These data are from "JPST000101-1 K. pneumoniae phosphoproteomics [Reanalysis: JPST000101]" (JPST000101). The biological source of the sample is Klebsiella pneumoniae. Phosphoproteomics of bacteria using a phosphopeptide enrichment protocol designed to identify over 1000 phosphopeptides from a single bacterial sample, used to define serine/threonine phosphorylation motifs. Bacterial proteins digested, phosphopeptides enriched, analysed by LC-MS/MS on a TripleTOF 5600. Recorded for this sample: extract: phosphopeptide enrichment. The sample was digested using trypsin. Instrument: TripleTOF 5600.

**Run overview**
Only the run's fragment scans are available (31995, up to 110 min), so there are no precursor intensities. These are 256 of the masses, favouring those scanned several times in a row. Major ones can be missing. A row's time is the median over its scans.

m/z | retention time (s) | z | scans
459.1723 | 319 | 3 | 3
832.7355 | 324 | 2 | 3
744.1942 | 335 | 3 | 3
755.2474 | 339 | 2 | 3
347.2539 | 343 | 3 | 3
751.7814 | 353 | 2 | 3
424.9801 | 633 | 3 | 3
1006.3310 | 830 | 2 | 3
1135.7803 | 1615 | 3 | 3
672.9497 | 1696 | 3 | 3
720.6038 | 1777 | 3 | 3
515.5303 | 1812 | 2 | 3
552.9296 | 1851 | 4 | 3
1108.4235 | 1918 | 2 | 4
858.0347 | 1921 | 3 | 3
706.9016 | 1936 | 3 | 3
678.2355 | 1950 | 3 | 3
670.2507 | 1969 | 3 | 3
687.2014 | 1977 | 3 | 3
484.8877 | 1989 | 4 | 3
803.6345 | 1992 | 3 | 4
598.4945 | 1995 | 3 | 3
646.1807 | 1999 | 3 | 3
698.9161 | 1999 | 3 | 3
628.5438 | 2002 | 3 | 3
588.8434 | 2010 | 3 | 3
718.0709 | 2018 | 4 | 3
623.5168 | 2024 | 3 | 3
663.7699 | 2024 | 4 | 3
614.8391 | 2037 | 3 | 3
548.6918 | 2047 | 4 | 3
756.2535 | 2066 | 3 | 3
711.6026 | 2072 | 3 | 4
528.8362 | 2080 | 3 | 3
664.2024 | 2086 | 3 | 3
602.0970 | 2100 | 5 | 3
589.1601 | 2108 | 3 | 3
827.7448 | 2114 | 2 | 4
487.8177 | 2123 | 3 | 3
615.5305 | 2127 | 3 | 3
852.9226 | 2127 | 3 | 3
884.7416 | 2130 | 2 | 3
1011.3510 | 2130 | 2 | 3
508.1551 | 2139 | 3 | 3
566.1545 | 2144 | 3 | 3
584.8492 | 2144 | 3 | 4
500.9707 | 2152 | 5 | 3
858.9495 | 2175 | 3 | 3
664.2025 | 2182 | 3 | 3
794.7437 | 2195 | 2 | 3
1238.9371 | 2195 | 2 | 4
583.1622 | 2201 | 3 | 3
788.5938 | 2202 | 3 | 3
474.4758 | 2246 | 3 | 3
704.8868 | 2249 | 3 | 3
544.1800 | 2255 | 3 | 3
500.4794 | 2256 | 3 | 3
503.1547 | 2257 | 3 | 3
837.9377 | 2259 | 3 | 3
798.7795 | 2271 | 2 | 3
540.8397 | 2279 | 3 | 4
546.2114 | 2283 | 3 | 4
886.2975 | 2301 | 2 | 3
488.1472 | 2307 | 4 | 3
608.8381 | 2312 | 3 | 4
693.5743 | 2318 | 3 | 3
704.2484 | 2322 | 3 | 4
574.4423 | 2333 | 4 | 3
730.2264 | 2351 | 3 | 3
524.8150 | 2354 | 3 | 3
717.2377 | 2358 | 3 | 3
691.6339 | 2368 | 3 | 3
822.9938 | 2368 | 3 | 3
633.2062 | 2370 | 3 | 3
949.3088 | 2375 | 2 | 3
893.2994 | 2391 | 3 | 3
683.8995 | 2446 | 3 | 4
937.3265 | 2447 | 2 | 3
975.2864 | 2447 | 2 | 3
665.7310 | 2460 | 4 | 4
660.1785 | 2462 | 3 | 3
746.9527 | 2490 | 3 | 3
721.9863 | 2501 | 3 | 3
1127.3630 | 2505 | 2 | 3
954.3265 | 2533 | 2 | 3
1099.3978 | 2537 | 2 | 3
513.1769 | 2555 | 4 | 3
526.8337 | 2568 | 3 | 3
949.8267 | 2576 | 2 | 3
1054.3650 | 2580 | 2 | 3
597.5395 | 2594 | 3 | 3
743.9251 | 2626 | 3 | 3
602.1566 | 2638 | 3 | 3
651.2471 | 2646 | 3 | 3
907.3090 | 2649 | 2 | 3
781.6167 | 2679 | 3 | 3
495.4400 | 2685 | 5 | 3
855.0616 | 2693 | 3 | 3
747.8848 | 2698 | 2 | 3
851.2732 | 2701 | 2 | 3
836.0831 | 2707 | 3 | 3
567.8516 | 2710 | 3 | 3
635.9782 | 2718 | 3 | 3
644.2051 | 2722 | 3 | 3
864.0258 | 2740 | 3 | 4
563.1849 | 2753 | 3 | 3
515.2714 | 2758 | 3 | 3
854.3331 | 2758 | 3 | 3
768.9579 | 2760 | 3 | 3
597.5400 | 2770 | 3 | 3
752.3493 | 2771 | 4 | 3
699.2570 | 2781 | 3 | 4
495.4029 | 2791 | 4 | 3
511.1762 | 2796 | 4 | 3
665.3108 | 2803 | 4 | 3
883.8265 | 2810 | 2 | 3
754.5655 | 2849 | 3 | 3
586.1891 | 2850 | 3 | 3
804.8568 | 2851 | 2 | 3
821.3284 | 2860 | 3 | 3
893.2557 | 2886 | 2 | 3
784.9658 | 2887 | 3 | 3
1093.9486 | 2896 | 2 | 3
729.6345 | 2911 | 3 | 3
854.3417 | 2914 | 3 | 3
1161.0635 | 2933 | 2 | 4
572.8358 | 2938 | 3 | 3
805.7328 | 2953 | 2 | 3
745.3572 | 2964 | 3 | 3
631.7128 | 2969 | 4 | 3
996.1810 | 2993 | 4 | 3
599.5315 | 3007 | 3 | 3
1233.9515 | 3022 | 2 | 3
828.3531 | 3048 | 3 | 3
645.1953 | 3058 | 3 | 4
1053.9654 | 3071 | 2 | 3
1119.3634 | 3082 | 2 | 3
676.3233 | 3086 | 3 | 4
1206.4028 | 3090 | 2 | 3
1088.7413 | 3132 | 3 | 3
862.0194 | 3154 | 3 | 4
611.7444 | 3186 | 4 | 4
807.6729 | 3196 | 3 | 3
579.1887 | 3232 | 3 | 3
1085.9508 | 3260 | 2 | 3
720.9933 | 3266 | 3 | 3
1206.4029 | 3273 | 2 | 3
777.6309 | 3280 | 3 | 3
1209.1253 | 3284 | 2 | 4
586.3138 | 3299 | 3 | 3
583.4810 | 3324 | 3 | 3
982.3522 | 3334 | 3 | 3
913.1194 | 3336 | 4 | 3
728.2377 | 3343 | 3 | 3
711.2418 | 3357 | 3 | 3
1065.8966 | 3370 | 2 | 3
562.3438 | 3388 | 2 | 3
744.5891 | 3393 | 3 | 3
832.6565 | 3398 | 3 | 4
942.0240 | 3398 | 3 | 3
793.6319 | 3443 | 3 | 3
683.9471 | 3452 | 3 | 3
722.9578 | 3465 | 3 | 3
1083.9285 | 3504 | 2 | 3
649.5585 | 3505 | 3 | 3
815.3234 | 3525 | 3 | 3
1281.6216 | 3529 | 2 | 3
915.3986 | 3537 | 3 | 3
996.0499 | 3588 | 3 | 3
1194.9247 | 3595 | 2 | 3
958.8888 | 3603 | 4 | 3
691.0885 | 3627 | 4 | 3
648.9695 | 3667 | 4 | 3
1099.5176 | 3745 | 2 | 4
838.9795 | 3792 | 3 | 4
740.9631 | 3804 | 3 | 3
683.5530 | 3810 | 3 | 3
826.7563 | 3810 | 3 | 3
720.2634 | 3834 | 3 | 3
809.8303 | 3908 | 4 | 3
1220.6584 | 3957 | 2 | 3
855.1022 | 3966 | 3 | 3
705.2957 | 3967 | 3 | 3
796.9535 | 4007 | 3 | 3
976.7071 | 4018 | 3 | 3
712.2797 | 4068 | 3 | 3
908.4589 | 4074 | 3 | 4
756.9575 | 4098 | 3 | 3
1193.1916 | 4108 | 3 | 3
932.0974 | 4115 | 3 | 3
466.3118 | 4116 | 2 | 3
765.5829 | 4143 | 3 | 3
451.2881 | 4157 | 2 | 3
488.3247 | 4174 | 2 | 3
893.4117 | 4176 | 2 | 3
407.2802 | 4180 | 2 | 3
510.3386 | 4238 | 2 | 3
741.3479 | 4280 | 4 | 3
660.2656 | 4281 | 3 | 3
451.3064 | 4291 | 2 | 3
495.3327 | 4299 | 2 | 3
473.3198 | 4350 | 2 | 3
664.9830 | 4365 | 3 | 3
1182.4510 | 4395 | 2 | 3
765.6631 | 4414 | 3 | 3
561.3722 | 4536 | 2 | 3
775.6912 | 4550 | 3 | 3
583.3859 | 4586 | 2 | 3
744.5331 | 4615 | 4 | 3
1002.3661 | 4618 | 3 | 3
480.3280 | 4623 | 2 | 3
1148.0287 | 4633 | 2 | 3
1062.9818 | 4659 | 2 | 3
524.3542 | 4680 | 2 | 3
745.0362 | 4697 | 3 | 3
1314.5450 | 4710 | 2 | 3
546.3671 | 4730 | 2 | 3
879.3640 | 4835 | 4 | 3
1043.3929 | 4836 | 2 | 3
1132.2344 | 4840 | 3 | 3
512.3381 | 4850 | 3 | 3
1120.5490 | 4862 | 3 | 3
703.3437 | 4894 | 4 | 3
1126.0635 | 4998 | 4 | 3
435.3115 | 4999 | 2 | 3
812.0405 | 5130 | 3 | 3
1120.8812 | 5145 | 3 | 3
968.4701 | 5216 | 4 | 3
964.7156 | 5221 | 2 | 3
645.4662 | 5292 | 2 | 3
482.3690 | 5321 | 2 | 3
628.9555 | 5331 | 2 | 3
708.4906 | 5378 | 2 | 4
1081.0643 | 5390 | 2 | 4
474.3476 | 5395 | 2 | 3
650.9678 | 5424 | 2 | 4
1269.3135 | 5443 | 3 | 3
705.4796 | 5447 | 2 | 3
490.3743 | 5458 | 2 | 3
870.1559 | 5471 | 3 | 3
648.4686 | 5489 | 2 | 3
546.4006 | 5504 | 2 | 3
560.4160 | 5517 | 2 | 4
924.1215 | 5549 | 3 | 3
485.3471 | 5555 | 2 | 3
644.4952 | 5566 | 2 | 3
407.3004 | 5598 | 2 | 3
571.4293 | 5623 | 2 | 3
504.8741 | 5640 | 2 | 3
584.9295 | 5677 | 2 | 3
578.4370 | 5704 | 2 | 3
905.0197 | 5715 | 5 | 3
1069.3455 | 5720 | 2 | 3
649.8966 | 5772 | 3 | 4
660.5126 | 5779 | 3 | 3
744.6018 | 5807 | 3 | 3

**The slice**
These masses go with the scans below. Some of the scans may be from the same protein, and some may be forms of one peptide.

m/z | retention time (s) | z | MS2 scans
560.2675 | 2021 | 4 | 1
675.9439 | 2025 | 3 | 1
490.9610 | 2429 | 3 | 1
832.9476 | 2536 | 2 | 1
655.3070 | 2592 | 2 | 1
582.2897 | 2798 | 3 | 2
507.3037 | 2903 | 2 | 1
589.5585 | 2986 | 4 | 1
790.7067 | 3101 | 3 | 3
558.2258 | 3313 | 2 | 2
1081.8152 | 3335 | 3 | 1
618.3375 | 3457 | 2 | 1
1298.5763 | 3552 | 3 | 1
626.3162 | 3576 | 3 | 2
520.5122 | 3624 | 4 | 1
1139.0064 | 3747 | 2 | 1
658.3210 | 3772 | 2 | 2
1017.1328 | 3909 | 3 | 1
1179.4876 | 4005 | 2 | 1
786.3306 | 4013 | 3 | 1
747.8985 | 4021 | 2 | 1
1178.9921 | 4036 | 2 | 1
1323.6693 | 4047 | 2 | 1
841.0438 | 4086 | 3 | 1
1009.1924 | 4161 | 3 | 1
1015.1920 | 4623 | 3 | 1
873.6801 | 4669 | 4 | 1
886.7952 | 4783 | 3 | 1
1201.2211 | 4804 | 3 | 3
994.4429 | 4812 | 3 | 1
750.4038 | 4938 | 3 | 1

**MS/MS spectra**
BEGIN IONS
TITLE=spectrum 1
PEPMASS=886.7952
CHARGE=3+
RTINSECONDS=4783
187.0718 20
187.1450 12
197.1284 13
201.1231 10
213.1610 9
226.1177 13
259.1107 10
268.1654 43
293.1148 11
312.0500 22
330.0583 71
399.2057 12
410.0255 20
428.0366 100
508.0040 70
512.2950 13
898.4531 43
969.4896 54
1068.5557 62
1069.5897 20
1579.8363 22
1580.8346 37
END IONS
Peak annotations:
ion	m/z
y(11)	1068.5557
y(10)	969.4896
PVA internal	268.1654
y(9)	898.4531
y(16)+i	1580.8346
y(16)	1579.8363
b(2)	187.0718
PVAMI internal	512.2950
PVAM internal	399.2057
Hits:
- EGLQFYEVIPVAMIVAGTQAATGHR - 0.60

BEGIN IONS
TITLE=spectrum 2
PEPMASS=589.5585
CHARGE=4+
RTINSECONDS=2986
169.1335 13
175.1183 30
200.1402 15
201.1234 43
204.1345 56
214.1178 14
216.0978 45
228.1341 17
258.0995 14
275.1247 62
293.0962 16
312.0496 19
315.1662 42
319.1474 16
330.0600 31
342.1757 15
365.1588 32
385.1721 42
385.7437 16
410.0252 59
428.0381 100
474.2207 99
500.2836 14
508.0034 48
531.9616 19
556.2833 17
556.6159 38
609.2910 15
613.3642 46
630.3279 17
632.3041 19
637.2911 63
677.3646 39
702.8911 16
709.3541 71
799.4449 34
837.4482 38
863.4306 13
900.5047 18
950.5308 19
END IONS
Peak annotations:
ion	m/z
b(4)	474.2207
y(7)	709.3541
b(5)	637.2911
b(2)	275.1247
y(2)	204.1345
b(3)-H2O	385.1721
y(3)-H2O	315.1662
y(8)	837.4482
y(9)	950.5308
y(13)²⁺	702.8911
b(5)²⁺	319.1474
NLN internal	342.1757
a(5)	609.2910
Hits:
- HHQAYVTNLNNLIKGTAFEGK - 0.90

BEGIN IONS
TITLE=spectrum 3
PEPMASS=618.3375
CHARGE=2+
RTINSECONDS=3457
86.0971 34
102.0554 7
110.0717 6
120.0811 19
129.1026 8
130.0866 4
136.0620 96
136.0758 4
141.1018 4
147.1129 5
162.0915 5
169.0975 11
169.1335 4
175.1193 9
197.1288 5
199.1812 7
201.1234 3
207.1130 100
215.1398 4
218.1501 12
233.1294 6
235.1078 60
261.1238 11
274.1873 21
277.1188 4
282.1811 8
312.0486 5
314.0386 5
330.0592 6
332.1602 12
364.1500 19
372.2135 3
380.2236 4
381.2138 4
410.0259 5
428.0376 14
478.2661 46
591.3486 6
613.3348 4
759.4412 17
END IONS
Peak annotations:
ion	m/z
a(2)	207.1130
b(2)	235.1078
y(4)	478.2661
Imm-L/I	86.0971
b(3)	364.1500
Imm-F	120.0811
y(7)	759.4412
y(2)	218.1501
PYA internal	332.1602
PY internal	261.1238
PA internal	169.0975
y(1)-H2O	129.1026
LPA internal	282.1811
Imm-E	102.0554
PY-CO internal	233.1294
y(5)	591.3486
y(1)	147.1129
y(3)	381.2138
y(7)²⁺	380.2236
FE internal	277.1188
Imm-Y	136.0758
PA-CO internal	141.1018
PALPYA internal	613.3348
y(1)-NH3	130.0866
y(2)-NH3	201.1234
Hits:
- SFELPALPYAK - 0.99

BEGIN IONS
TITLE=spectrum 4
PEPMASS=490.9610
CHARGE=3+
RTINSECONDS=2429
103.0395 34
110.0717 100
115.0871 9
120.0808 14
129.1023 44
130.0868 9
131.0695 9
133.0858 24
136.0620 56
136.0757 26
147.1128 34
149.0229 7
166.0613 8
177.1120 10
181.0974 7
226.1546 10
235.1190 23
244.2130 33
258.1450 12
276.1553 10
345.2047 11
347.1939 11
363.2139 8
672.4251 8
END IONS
Peak annotations:
ion	m/z
Imm-H	110.0717
y(1)-H2O	129.1023
y(1)	147.1128
PH internal	235.1190
y(2)-H2O	258.1450
b(3)-H2O	345.2047
y(3)	347.1939
b(2)	226.1546
y(2)	276.1553
y(1)-NH3	130.0868
y(6)	672.4251
b(3)	363.2139
Hits:
- KPHPEPLLLVAEK - 0.99

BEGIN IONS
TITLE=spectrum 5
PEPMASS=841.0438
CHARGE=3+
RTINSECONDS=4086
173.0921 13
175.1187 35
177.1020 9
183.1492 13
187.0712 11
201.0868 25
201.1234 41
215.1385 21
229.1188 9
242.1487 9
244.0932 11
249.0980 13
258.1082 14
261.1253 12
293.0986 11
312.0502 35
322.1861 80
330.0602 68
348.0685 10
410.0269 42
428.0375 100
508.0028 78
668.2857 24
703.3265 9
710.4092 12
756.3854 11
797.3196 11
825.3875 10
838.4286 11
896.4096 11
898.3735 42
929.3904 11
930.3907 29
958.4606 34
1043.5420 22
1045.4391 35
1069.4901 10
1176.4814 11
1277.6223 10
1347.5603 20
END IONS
Peak annotations:
ion	m/z
y(2)	322.1861
y(7)	898.3735
y(8)	1045.4391
y(1)	175.1187
b(8)-NH3	930.3907
y(5)	668.2857
y(11)	1347.5603
b(2)-NH3	249.0980
b(5)-H2O²⁺	261.1253
y(9)	1176.4814
b(8)-H2O	929.3904
y(6)	797.3196
Hits:
- QHATTYMNILGNMFTEC[Carbamidomethyl]ADFR isolated at M+1 - 0.90

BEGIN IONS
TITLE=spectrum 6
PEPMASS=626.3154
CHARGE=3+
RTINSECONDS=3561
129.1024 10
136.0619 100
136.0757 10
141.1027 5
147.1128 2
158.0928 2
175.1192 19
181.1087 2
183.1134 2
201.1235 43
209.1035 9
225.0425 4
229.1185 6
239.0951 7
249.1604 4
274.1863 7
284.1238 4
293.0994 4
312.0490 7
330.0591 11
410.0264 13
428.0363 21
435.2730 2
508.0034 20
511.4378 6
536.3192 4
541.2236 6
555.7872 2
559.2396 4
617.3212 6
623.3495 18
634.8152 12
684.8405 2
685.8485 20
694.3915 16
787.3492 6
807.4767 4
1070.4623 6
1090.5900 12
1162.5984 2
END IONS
Peak annotations:
ion	m/z
a(2)	201.1235
y(1)	175.1192
y(5)	623.3495
y(6)	694.3915
y(10)	1090.5900
b(10)	1070.4623
b(7)	787.3492
b(2)	229.1185
y(7)	807.4767
y(4)	536.3192
PAD internal	284.1238
y(3)	435.2730
y(1)-NH3	158.0928
Hits:
- DIEDDKAPADLASTFLR - 0.99

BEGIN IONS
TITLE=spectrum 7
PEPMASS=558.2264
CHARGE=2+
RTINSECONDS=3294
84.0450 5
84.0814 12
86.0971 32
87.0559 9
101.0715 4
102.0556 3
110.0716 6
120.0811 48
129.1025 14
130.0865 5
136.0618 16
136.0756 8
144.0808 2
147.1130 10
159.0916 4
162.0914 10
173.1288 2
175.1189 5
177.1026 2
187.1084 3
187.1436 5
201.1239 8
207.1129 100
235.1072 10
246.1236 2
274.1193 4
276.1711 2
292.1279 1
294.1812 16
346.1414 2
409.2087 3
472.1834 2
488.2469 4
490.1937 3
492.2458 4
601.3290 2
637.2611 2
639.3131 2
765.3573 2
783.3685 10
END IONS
Peak annotations:
ion	m/z
a(2)	207.1129
Imm-F	120.0811
y(2)	294.1812
y(1)-H2O	129.1025
Imm-K-NH3	84.0814
b(2)	235.1072
y(1)	147.1130
y(7)-H3PO4	783.3685
y(1)-NH3	130.0865
b(3)-H2O	274.1193
y(4)-H3PO4	492.2458
y(3)	409.2087
y(5)-H3PO4	639.3131
y(2)-H2O	276.1711
b(3)	292.1279
Hits:
- SFGSFT[Phospho]DFK - 0.55
- SFGS[Phospho]FTDFK - 0.45
Positional isomers that this scan does not fully resolve.

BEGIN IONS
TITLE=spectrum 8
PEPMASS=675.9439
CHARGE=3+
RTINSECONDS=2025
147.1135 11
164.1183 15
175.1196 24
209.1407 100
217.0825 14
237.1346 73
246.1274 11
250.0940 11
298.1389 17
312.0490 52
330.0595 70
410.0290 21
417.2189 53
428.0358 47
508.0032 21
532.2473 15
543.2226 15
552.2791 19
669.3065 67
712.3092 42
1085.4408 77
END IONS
Peak annotations:
ion	m/z
a(2)	209.1407
b(2)	237.1346
y(5)	669.3065
y(3)	417.2189
b(6)	712.3092
y(1)	175.1196
b(5)	552.2791
y(4)	532.2473
DT internal	217.0825
Hits:
- HVDTVC[Carbamidomethyl]IS[Phospho]SYDHDNQR - 0.40
- HVDTVC[Carbamidomethyl]ISS[Phospho]YDHDNQR - 0.30
- HVDTVC[Carbamidomethyl]ISSY[Phospho]DHDNQR - 0.20
Positional isomers that this scan does not fully resolve.

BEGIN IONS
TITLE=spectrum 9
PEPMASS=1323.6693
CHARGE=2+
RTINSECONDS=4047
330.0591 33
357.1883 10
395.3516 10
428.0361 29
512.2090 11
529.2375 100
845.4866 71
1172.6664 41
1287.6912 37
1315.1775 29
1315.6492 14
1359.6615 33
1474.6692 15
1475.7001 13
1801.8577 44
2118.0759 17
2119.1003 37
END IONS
Peak annotations:
ion	m/z
b(5)	529.2375
y(9)	845.4866
b(17)	1801.8577
y(12)	1172.6664
y(13)	1287.6912
b(13)	1359.6615
prec-NH3²⁺	1315.1775
b(14)	1474.6692
b(5)-NH3	512.2090
b(3)	357.1883
Hits:
- RAEGDGEGFIVIDDLVDTGGTAVAIR - 0.60

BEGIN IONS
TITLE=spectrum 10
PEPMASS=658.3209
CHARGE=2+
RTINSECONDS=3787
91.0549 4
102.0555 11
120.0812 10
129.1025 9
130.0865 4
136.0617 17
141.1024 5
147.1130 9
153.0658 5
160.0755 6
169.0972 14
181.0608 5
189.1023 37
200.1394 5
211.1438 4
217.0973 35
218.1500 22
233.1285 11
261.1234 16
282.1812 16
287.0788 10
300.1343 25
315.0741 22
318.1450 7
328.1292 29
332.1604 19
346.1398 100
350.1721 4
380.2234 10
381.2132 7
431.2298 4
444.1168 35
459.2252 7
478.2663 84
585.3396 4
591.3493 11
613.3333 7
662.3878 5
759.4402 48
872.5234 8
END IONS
Against scan 3, the neutral mass is about 79.97 Da heavier. Shared peaks include that scan's y(1), y(2), y(3), y(4), y(5), y(7) and y(7)²⁺. Shifted by that mass: scan 3's b(2) to 315.0741, b(3) to 444.1168.
Peak annotations:
ion	m/z
b(3)-H3PO4	346.1398
y(4)	478.2663
y(7)	759.4402
b(2)-H3PO4	217.0973
b(3)	444.1168
b(2)	315.0741
y(2)	218.1500
PYA internal	332.1604
PY internal	261.1234
LPA internal	282.1812
PA internal	169.0972
Imm-E	102.0555
PY-CO internal	233.1285
y(5)	591.3493
a(2)	287.0788
Imm-F	120.0812
y(7)²⁺	380.2234
y(1)-H2O	129.1025
y(1)	147.1130
y(8)	872.5234
b(4)-H3PO4	459.2252
PALPYA internal	613.3333
y(3)	381.2132
y(2)-H2O	200.1394
y(6)	662.3878
PA-CO internal	141.1024
y(1)-NH3	130.0865
LP internal	211.1438
Hits:
- S[Phospho]FELPALPYAK - 0.99

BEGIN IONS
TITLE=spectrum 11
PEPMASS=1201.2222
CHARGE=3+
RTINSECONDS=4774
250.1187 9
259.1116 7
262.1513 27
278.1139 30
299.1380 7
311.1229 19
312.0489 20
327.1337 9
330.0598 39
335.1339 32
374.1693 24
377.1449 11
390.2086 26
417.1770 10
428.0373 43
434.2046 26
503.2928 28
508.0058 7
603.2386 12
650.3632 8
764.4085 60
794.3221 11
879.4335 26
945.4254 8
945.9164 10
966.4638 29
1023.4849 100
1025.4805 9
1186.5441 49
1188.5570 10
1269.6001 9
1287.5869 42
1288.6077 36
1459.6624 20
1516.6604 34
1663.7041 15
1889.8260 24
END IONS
Peak annotations:
ion	m/z
y(9)	1023.4849
y(6)	764.4085
y(10)	1186.5441
y(11)	1287.5869
y(14)	1516.6604
b(3)	335.1339
b(2)	278.1139
y(8)	966.4638
y(4)	503.2928
y(2)	262.1513
y(7)	879.4335
b(4)	434.2046
y(3)	390.2086
y(17)	1889.8260
PEF internal	374.1693
y(13)	1459.6624
PEFGGD internal	603.2386
DNF internal	377.1449
b(7)-NH3	794.3221
b(4)-NH3	417.1770
a(2)	250.1187
y(11)-H2O	1269.6001
y(5)	650.3632
y(17)²⁺	945.4254
Hits:
- NYGVVYDVTSWTDVLPEFGGDTYGSDNFLQSR - 0.99

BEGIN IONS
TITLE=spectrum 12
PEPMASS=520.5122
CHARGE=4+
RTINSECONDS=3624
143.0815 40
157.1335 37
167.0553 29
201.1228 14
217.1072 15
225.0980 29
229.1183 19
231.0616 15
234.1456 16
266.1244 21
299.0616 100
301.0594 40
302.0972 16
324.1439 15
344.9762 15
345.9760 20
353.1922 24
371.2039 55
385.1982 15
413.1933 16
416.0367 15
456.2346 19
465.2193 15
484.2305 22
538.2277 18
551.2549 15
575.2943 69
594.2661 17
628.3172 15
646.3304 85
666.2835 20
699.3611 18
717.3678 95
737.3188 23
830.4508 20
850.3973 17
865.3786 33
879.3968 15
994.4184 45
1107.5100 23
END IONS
Peak annotations:
ion	m/z
y(7)	717.3678
y(6)	646.3304
y(5)	575.2943
y(3)	371.2039
b(2)	143.0815
y(3)-H2O	353.1922
y(8)	830.4508
y(7)-H2O	699.3611
AGFH internal	413.1933
y(2)	234.1456
DDA internal	302.0972
y(6)-H2O	628.3172
HQAQ internal	465.2193
Hits:
- AAIDDAVHQAQELAAGFHSK - 0.90

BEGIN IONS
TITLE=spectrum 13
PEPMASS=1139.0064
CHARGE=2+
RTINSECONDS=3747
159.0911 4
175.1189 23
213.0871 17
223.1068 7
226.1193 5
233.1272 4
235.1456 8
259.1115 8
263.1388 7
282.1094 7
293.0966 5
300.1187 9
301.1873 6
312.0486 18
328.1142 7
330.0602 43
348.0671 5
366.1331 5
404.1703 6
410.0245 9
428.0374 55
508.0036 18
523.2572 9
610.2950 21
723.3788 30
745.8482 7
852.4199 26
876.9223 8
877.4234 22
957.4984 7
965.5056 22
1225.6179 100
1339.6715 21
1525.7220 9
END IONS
Peak annotations:
ion	m/z
y(10)	1225.6179
y(6)	723.3788
y(7)	852.4199
y(1)	175.1189
y(8)	965.5056
y(11)	1339.6715
y(5)	610.2950
DP internal	213.0871
y(4)	523.2572
PDS internal	300.1187
y(12)	1525.7220
PDS-H2O internal	282.1094
a(2)	223.1068
DPD internal	328.1142
b(3)	366.1331
Imm-W	159.0911
Hits:
- SYDPDSSWNPYLELSANYR - 0.99

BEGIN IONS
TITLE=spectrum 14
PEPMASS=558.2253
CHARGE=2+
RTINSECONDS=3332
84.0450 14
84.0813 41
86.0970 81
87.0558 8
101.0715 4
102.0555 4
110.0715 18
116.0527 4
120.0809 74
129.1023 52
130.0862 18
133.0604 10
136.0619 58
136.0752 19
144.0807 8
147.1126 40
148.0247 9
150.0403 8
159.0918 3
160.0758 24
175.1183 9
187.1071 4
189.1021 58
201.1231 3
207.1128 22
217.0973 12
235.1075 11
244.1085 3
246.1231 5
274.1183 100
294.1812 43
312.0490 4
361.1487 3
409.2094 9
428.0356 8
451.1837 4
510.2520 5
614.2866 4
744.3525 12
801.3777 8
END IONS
Peak annotations:
ion	m/z
b(3)-H3PO4	274.1183
Imm-F	120.0809
y(1)-H2O	129.1023
y(2)	294.1812
Imm-K-NH3	84.0813
y(1)	147.1126
y(1)-NH3	130.0862
y(6)	744.3525
b(2)-H3PO4	217.0973
y(3)	409.2094
y(7)	801.3777
y(4)	510.2520
SFTD internal	451.1837
b(4)-H3PO4	361.1487
Hits:
- S[Phospho]FGSFTDFK - 0.99

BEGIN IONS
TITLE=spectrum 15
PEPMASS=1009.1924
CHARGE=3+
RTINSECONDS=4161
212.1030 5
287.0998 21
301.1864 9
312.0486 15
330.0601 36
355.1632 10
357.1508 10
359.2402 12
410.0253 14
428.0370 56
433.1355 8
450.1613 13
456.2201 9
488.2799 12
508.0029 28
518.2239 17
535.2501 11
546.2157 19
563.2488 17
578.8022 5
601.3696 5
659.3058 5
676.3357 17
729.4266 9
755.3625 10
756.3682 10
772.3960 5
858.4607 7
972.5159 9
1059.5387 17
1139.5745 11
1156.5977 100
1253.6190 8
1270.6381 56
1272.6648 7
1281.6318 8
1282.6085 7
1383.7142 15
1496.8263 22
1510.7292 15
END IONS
Peak annotations:
ion	m/z
y(10)	1156.5977
y(11)	1270.6381
y(13)	1496.8263
b(3)	287.0998
b(5)-NH3	546.2157
b(6)	676.3357
b(5)	563.2488
y(9)	1059.5387
y(12)	1383.7142
b(4)	450.1613
y(4)	488.2799
y(3)	359.2402
y(10)-NH3	1139.5745
a(5)	535.2501
NNQ internal	357.1508
y(6)	729.4266
y(8)	972.5159
y(5)²⁺	301.1864
VNNQ internal	456.2201
y(11)-NH3	1253.6190
b(4)-NH3	433.1355
y(7)	858.4607
NP internal	212.1030
y(5)	601.3696
y(10)²⁺	578.8022
b(6)-NH3	659.3058
b(7)-NH3	772.3960
Hits:
- NGDYLILDAVNNQVLINPSNEQIEALR - 0.99

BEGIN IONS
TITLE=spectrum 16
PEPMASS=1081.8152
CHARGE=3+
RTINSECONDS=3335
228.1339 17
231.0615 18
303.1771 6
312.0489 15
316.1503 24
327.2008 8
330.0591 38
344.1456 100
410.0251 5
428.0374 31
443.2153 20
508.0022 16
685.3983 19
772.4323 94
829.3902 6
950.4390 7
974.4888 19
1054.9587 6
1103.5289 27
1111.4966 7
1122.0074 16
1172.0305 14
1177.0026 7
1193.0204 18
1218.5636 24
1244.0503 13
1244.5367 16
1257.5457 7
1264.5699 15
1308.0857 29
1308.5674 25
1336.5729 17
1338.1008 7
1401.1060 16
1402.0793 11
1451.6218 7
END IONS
Peak annotations:
ion	m/z
b(3)	344.1456
y(7)	772.4323
y(21)²⁺	1308.0857
y(10)	1103.5289
a(3)	316.1503
y(11)	1218.5636
b(4)	443.2153
y(6)	685.3983
y(9)	974.4888
b(2)	231.0615
y(22)²⁺	1401.1060
y(20)²⁺	1257.5457
Hits:
- DDIVWTYSGVRPLC[Glutathione]DDESDSPQAITR - 0.35

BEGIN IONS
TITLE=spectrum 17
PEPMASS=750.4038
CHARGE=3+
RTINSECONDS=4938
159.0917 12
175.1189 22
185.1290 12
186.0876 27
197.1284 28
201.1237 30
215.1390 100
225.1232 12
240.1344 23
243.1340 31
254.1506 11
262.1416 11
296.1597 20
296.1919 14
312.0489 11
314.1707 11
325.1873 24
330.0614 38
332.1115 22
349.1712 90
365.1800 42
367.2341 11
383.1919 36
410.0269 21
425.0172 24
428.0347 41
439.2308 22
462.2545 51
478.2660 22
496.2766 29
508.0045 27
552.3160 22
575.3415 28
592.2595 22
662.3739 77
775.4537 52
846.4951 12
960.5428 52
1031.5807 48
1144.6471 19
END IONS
Peak annotations:
ion	m/z
a(2)	215.1390
y(3)	349.1712
y(6)	662.3739
y(7)	775.4537
y(9)	960.5428
y(4)	462.2545
y(10)	1031.5807
b(4)-H2O	383.1919
b(2)	243.1340
SI internal	201.1237
b(5)-H2O	496.2766
y(5)	575.3415
AN internal	186.0876
SDE internal	332.1115
b(3)-H2O	296.1597
y(11)	1144.6471
y(8)	846.4951
IA internal	185.1290
b(2)-H2O	225.1232
y(2)	262.1416
b(3)	314.1707
Hits:
- EIASIFSDELIANALSLISDK - 0.99

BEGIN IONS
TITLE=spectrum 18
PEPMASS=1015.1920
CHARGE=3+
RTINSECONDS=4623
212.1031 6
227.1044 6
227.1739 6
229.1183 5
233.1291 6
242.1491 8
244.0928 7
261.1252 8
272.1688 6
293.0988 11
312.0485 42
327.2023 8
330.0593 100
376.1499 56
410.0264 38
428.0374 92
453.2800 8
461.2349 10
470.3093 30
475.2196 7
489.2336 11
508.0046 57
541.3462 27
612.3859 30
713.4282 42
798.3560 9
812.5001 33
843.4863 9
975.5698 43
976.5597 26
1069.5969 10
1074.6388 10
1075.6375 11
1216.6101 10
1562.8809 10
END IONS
Peak annotations:
ion	m/z
PYD internal	376.1499
y(9)	975.5698
y(7)	713.4282
y(8)	812.5001
y(6)	612.3859
y(4)	470.3093
y(5)	541.3462
y(10)+i	1075.6375
PYDI internal	489.2336
y(10)	1074.6388
y(14)	1562.8809
y(4)-NH3	453.2800
Hits:
- DASAM[Oxidation]VLSTEFALQPYDIVYVTAAPVVR isolated at M+1 - 0.90

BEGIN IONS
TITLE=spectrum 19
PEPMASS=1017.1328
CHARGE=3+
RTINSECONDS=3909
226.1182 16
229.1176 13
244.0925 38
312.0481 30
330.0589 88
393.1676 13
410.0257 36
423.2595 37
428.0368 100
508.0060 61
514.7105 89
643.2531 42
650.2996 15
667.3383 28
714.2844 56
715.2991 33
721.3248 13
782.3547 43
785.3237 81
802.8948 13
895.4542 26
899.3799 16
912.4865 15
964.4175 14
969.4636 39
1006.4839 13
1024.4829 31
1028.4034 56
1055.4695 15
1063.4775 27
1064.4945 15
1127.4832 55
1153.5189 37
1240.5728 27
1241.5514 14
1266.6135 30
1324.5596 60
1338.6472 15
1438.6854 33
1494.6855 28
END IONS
Peak annotations:
ion	m/z
b(10)²⁺	514.7105
b(8)	785.3237
b(7)	714.2844
b(10)	1028.4034
b(11)	1127.4832
y(6)	782.3547
b(6)	643.2531
NE internal	244.0925
y(9)	1153.5189
y(3)	423.2595
y(12)	1438.6854
y(8)	1024.4829
y(10)	1266.6135
y(5)	667.3383
b(12)	1240.5728
b(11)-CH4SO	1063.4775
y(7)	895.4542
b(9)	899.3799
y(5)-NH3	650.2996
b(10)-CH4SO	964.4175
b(8)²⁺	393.1676
b(8)-CH4SO	721.3248
EV internal	229.1176
y(8)-H2O	1006.4839
Hits:
- HM[Oxidation]TADAAANEVIDGQATALEELDDEYLK - 0.99

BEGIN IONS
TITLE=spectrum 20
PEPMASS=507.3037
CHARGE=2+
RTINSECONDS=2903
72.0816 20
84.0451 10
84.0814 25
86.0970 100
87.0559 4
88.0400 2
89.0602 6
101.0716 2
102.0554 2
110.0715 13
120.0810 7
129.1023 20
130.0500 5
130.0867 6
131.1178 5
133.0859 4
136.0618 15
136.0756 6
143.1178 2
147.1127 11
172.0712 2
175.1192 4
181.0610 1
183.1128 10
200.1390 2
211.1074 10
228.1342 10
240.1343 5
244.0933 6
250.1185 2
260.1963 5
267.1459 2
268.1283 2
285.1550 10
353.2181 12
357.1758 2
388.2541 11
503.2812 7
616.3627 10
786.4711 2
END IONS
Peak annotations:
ion	m/z
Imm-L/I	86.0970
Imm-K-NH3	84.0814
y(1)-H2O	129.1023
y(1)	147.1127
y(4)	388.2541
b(2)	228.1342
b(3)	285.1550
b(2)-NH3	211.1074
y(6)	616.3627
y(5)	503.2812
DGA internal	244.0933
y(1)-NH3	130.0867
y(2)	260.1963
Imm-N	87.0559
a(2)	200.1390
y(8)	786.4711
LDGA internal	357.1758
Imm-D	88.0400
NG internal	172.0712
b(3)-NH3	268.1283
b(3)-H2O	267.1459
Hits:
- LNGLLDGALK - 0.99

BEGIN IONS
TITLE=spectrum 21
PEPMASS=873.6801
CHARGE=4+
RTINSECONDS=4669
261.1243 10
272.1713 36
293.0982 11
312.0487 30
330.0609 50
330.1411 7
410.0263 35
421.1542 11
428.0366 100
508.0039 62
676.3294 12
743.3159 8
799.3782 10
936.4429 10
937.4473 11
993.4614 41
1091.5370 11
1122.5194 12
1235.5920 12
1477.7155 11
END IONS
Peak annotations:
ion	m/z
y(9)	993.4614
y(11)	1235.5920
y(6)	676.3294
y(10)	1122.5194
b(11)	1091.5370
PYC[Carbamidomethyl] internal	421.1542
y(8)+i	937.4473
b(15)-H2O	1477.7155
y(8)	936.4429
y(3)-NH3	330.1411
Hits:
- DADGNVLVHGIFASVPYC[Carbamidomethyl]VQLLEGPYVETDGR isolated at M+1 - 0.55

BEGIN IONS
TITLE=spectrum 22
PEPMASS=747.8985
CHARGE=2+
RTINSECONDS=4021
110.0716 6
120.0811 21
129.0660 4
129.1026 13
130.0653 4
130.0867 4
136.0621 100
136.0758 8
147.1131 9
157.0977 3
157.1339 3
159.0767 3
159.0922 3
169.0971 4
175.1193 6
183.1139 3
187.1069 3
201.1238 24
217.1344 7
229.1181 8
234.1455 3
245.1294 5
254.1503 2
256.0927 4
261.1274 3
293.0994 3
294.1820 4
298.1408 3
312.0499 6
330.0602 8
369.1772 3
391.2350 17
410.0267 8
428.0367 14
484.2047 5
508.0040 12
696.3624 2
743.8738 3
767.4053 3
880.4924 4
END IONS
Peak annotations:
ion	m/z
a(2)	201.1238
Imm-F	120.0811
y(3)	391.2350
y(1)-H2O	129.1026
y(1)	147.1131
b(2)	229.1181
b(5)-H2O	484.2047
y(1)-NH3	130.0867
y(2)	294.1820
y(8)	880.4924
y(7)	767.4053
y(6)	696.3624
Hits:
- DLDGTIIATGFPFK - 0.99

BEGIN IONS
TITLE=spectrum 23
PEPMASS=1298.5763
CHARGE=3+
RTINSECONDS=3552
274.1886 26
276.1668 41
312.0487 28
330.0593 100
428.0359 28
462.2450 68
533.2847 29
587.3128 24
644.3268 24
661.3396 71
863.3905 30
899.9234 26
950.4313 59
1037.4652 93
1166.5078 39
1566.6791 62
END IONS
Peak annotations:
ion	m/z
y(9)	1037.4652
y(5)	661.3396
y(3)	462.2450
y(14)	1566.6791
y(8)	950.4313
y(2)	276.1668
y(10)	1166.5078
y(7)	863.3905
y(4)	533.2847
Hits:
- GETQINDMLTGYGQWEYNVQANNTESSSDQAWTR - 0.90

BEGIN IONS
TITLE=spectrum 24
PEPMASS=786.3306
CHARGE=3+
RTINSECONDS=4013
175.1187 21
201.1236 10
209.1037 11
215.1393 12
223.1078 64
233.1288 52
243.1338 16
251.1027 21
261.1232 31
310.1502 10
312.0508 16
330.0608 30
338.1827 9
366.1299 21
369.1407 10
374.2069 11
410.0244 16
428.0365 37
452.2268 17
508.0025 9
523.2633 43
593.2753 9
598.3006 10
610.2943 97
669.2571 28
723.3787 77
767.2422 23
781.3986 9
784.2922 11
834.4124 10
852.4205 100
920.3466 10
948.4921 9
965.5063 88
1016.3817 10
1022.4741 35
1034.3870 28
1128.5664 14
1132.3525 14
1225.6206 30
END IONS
Compared with scan 13, this peptide measures about 79.97 Da heavier. The peaks in common include scan 13's b(3), y(1), y(4), y(5), y(6), y(7), y(8) and y(10).
Peak annotations:
ion	m/z
y(7)	852.4205
y(5)	610.2943
y(8)	965.5063
y(6)	723.3787
a(2)	223.1078
PY-CO internal	233.1288
y(4)	523.2633
PY internal	261.1232
y(10)	1225.6206
b(9)-H3PO4	1034.3870
PDSS[Phospho]WN internal	767.2422
b(3)	366.1299
b(2)	251.1027
y(1)	175.1187
y(3)	452.2268
LE internal	243.1338
b(9)	1132.3525
y(9)	1128.5664
LE-CO internal	215.1393
PYL internal	374.2069
LS internal	201.1236
y(7)-H2O	834.4124
b(8)-H3PO4	920.3466
y(2)	338.1827
Hits:
- SYDPDSS[Phospho]WNPYLELSANYR - 0.50
- SYDPDS[Phospho]SWNPYLELSANYR - 0.45
Positional isomers that this scan does not fully resolve.

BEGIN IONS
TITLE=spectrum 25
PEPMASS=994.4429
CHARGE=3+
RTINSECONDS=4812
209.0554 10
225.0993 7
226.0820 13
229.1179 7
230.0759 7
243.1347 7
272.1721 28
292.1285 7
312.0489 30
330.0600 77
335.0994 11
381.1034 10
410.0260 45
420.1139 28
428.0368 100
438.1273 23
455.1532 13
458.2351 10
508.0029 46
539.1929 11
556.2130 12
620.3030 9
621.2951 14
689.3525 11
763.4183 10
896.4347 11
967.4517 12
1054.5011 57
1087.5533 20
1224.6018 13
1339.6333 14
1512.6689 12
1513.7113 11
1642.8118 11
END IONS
Peak annotations:
ion	m/z
y(10)	1054.5011
y(13)	1339.6333
y(5)	621.2951
b(5)-H2O	455.1532
b(2)-H2O	226.0820
y(12)	1224.6018
y(9)	967.4517
y(8)	896.4347
y(4)	458.2351
GDG internal	230.0759
Hits:
- QN[Deamidated]GDGFGTSVTYDIWDGISAGFAYSHSK - 0.75
- Q[Deamidated]NGDGFGTSVTYDIWDGISAGFAYSHSK - 0.05
- QNGDGFGTSVTYDIWDGISAGFAYSHSK isolated at M+1 - 0.05
Either deamidation, or the instrument picked a heavier isotope.

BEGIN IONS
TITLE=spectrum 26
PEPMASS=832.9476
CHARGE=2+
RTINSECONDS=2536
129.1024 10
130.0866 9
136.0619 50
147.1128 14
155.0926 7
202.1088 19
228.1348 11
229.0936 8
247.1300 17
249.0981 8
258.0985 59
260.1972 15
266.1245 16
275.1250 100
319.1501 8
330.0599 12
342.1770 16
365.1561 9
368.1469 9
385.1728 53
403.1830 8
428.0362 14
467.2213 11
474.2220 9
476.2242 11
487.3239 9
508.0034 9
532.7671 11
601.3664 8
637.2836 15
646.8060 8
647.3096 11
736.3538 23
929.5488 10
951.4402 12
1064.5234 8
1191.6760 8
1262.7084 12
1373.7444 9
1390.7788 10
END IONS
Against scan 2, the neutral mass is about 690.32 Da lighter. Shared peaks include that scan's b(2), b(4) and b(5).
Peak annotations:
ion	m/z
b(2)	275.1250
b(3)-H2O	385.1728
b(6)	736.3538
a(2)	247.1300
NLN internal	342.1770
HQ internal	266.1245
y(2)	260.1972
b(5)	637.2836
y(1)	147.1128
y(11)	1262.7084
b(8)	951.4402
b(9)²⁺	532.7671
b(8)²⁺	476.2242
b(8)-H2O²⁺	467.2213
NL internal	228.1348
b(11)²⁺+i	647.3096
y(1)-H2O	129.1024
y(12)	1390.7788
y(8)	929.5488
y(12)-NH3	1373.7444
y(1)-NH3	130.0866
b(4)	474.2220
y(4)	487.3239
b(3)	403.1830
NN internal	229.0936
y(5)	601.3664
b(9)	1064.5234
y(10)	1191.6760
b(11)²⁺	646.8060
Hits:
- HHQAYVTNLNNLIK - 0.99

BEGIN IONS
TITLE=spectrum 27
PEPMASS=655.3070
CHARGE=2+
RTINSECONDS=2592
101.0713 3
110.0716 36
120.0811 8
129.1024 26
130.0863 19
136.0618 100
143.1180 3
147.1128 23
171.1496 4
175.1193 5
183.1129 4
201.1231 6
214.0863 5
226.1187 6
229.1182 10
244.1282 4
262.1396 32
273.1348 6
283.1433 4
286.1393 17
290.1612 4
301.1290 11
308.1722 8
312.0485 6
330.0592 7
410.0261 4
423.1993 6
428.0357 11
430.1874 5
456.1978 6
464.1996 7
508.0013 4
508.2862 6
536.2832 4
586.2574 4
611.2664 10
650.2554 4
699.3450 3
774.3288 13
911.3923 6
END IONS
Peak annotations:
ion	m/z
Imm-H	110.0716
y(2)	262.1396
y(1)-H2O	129.1024
y(1)	147.1128
y(1)-NH3	130.0863
b(3)	286.1393
y(6)	774.3288
HY internal	301.1290
b(2)	229.1182
y(5)	611.2664
GLH internal	308.1722
Imm-F	120.0811
y(4)	464.1996
DGLH internal	423.1993
y(7)²⁺	456.1978
a(2)	201.1231
HY-CO internal	273.1348
y(7)	911.3923
a(5)	508.2862
b(5)	536.2832
y(2)-H2O	244.1282
b(6)	699.3450
Hits:
- IDGLHYFSDDK - 0.99

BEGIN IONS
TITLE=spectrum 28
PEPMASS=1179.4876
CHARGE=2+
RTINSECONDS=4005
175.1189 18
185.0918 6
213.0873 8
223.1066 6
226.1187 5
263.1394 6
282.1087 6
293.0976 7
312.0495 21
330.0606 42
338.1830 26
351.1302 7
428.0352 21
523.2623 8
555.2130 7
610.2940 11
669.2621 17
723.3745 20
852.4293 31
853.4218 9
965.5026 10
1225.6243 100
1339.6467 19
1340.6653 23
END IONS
Peak annotations:
ion	m/z
y(10)	1225.6243
y(7)	852.4293
y(2)	338.1830
y(11)	1340.6653
y(6)	723.3745
y(1)	175.1189
y(5)	610.2940
y(8)	965.5026
y(4)	523.2623
DP internal	213.0873
DP-CO internal	185.0918
Hits:
- S[Phospho]YDPDSSWN[Deamidated]PYLELSANYR - 0.25
- SY[Phospho]DPDSSWNPYLELSANYR isolated at M+1 - 0.20
- S[Phospho]YDPDSSWNPYLELSANYR isolated at M+1 - 0.15
- SYDPDS[Phospho]SWNPYLELSANYR isolated at M+1 - 0.15

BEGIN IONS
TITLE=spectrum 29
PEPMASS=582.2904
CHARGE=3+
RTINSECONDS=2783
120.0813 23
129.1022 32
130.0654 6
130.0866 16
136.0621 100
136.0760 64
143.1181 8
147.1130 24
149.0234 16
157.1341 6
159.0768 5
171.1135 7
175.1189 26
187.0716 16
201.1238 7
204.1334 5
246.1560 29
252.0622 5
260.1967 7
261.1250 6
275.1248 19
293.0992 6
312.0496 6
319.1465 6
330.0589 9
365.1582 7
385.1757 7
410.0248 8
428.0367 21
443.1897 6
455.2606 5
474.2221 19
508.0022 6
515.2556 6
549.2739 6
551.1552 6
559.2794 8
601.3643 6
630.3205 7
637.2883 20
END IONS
Against scan 26, the neutral mass is about 79.97 Da heavier. Shared peaks include that scan's b(2), b(4), b(5), y(1), y(2) and y(5).
Peak annotations:
ion	m/z
Imm-Y	136.0760
y(1)-H2O	129.1022
y(1)	147.1130
b(5)	637.2883
b(4)	474.2221
b(2)	275.1248
y(1)-NH3	130.0866
b(3)-H2O	385.1757
y(2)	260.1967
b(5)²⁺	319.1465
y(5)	601.3643
LNNL internal	455.2606
Hits:
- HHQAYVT[Phospho]NLNNLIK - 0.85

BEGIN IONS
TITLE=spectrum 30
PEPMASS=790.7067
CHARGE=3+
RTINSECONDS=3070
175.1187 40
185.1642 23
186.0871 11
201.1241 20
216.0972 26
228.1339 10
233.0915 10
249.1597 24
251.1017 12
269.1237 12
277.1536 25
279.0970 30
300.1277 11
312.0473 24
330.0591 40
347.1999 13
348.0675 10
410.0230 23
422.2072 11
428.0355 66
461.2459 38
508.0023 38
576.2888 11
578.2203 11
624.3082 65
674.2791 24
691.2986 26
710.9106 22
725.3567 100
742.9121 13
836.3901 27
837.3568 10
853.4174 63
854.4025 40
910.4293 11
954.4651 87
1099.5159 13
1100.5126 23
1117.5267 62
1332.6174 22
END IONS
Peak annotations:
ion	m/z
y(6)	725.3567
y(8)	954.4651
y(5)	624.3082
y(7)	853.4174
y(9)	1117.5267
y(1)	175.1187
y(4)	461.2459
b(2)	279.0970
y(7)-NH3	836.3901
SQ internal	216.0972
b(6)	691.2986
IY internal	277.1536
b(6)-NH3	674.2791
IY-CO internal	249.1597
y(11)	1332.6174
y(3)	347.1999
y(9)-H2O	1099.5159
a(2)	251.1017
ANN internal	300.1277
AN internal	186.0871
b(5)	578.2203
NI internal	228.1339
Hits:
- YDANNIYLASQYTQTYNATR - 0.99

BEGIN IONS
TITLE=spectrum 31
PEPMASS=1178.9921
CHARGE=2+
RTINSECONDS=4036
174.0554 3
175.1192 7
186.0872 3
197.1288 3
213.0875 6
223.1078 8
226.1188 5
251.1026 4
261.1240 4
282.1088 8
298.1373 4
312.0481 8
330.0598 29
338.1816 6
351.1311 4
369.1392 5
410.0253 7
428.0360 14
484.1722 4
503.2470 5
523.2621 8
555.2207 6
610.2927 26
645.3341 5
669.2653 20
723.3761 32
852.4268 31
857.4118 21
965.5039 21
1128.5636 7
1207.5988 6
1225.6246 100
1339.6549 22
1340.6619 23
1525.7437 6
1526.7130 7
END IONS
Relative to scan 13, the neutral mass is about 79.97 Da heavier. The peaks in common include scan 13's y(4), y(5), y(6), y(7), y(8), y(10), y(11) and y(12).
Peak annotations:
ion	m/z
y(10)	1225.6246
y(6)	723.3761
y(7)	852.4268
y(5)	610.2927
y(11)+i	1340.6619
y(11)	1339.6549
y(8)	965.5039
a(2)	223.1078
y(4)	523.2621
y(9)	1128.5636
y(1)	175.1192
DP internal	213.0875
y(12)	1525.7437
y(2)	338.1816
y(10)-H2O	1207.5988
PYLE internal	503.2470
PY internal	261.1240
b(2)	251.1026
AN internal	186.0872
Hits:
- SYDPDS[Phospho]SWNPYLELSANYR - 0.55
- SYDPDSS[Phospho]WNPYLELSANYR - 0.35
Positional isomers that this scan does not fully resolve.

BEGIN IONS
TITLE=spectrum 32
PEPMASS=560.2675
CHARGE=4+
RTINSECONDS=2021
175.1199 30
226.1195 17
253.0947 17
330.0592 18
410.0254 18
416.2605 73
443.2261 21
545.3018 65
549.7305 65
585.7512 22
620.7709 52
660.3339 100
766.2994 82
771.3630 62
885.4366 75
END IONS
Peak annotations:
ion	m/z
y(5)	660.3339
y(7)	885.4366
y(3)	416.2605
y(4)	545.3018
y(6)-NH3	771.3630
b(12)²⁺	620.7709
y(1)	175.1199
y(7)²⁺	443.2261
b(3)-CH4SO	226.1195
DH internal	253.0947
Hits:
- AAM[Oxidation]GKPSVDDHDIPQDEQLR - 0.90

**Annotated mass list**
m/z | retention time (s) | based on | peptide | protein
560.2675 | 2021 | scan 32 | AAM[Oxidation]GKPSVDDHDIPQDEQLR | gph
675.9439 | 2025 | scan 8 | HVDTVC[Carbamidomethyl]IS[Phospho]SYDHDNQR (site uncertain) | gpt
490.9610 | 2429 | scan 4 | KPHPEPLLLVAEK | gph
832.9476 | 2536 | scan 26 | HHQAYVTNLNNLIK | sodB
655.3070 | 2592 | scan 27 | IDGLHYFSDDK | Porin OmpC (A0AAW9UTY2)
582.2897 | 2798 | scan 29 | HHQAYVT[Phospho]NLNNLIK | sodB
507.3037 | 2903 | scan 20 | LNGLLDGALK | Oxidative stress defense protein (A0A2X3DML1)
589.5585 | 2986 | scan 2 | HHQAYVTNLNNLIKGTAFEGK | sodB
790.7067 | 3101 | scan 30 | YDANNIYLASQYTQTYNATR | Porin OmpC (A0AAW9UTY2)
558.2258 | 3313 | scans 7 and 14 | S[Phospho]FGSFTDFK | sodB
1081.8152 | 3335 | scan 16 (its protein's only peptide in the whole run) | DDIVWTYSGVRPLC[Glutathione]DDESDSPQAITR (only a guess) | glpD, if the peptide is right (rests on one peptide)
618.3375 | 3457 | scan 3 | SFELPALPYAK | sodB
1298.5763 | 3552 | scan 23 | GETQINDMLTGYGQWEYNVQANNTESSSDQAWTR | a variant or close relative of Porin OmpC (A0AAW9UTY2)
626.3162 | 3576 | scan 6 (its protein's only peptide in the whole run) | DIEDDKAPADLASTFLR | rodZ (rests on one peptide)
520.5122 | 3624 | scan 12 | AAIDDAVHQAQELAAGFHSK | Oxidative stress defense protein (A0A2X3DML1)
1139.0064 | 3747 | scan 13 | SYDPDSSWNPYLELSANYR | MipA/OmpV family protein (A0A7X1LMN0)
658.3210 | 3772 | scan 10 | S[Phospho]FELPALPYAK | sodB
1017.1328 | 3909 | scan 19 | HM[Oxidation]TADAAANEVIDGQATALEELDDEYLK | ptsI
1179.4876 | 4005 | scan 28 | S[Phospho]YDPDSSWN[Deamidated]PYLELSANYR (only a guess) | MipA/OmpV family protein (A0A7X1LMN0), if the peptide is right
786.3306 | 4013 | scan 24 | SYDPDSS[Phospho]WNPYLELSANYR (site uncertain) | MipA/OmpV family protein (A0A7X1LMN0)
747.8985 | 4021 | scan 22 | DLDGTIIATGFPFK | suhB
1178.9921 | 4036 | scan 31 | SYDPDS[Phospho]SWNPYLELSANYR (site uncertain) | MipA/OmpV family protein (A0A7X1LMN0)
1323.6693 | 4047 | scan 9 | RAEGDGEGFIVIDDLVDTGGTAVAIR (uncertain) | gpt, if the peptide is right
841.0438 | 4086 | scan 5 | QHATTYMNILGNMFTEC[Carbamidomethyl]ADFR isolated at M+1 | suhB
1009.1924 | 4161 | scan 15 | NGDYLILDAVNNQVLINPSNEQIEALR | ptsI
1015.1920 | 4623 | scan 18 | DASAM[Oxidation]VLSTEFALQPYDIVYVTAAPVVR isolated at M+1 | wza
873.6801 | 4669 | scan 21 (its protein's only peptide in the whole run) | DADGNVLVHGIFASVPYC[Carbamidomethyl]VQLLEGPYVETDGR isolated at M+1 (uncertain) | mogA, if the peptide is right (rests on one peptide)
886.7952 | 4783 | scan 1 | EGLQFYEVIPVAMIVAGTQAATGHR (uncertain) | Membrane lipoprotein (A0ABD7NML6), if the peptide is right
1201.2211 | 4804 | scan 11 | NYGVVYDVTSWTDVLPEFGGDTYGSDNFLQSR | Porin OmpC (A0AAW9UTY2)
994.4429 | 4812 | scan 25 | QN[Deamidated]GDGFGTSVTYDIWDGISAGFAYSHSK (uncertain) | a variant or close relative of Porin OmpC (A0AAW9UTY2)
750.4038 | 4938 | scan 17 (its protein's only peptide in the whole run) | EIASIFSDELIANALSLISDK | PTS sugar transporter subunit IIA (A0A483P8M1) (rests on one peptide)

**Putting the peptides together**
- Scans 2, 3, 7, 10, 14, 26 and 29: 4 peptides of Superoxide dismutase (sodB, A0A331XQB6). These scans cover residues 2-12, 31-51 and 100-108 of its 193 residues.
- Scans 4 and 32: 2 peptides of Phosphoglycolate phosphatase (gph, A0A378FQP8). These scans cover residues 74-93 and 168-180 of its 253 residues.
- Scans 5 and 22: 2 peptides of Inositol-1-monophosphatase (suhB, A0A939SU96). These scans cover residues 147-160 and 163-183 of its 267 residues.
- Scans 11, 23, 25, 27 and 30: 5 peptides of Porin OmpC (FME62_07965, A0AAW9UTY2) or of its close relatives.
- Scans 12 and 20: 2 peptides of Oxidative stress defense protein (NCTC5051_04460, A0A2X3DML1). These scans cover residues 125-134 and 160-179 of its 255 residues.
- Scans 15 and 19: 2 peptides of Phosphoenolpyruvate-protein phosphotransferase (ptsI, A6TC52). These scans cover residues 97-124 and 214-240 of its 575 residues.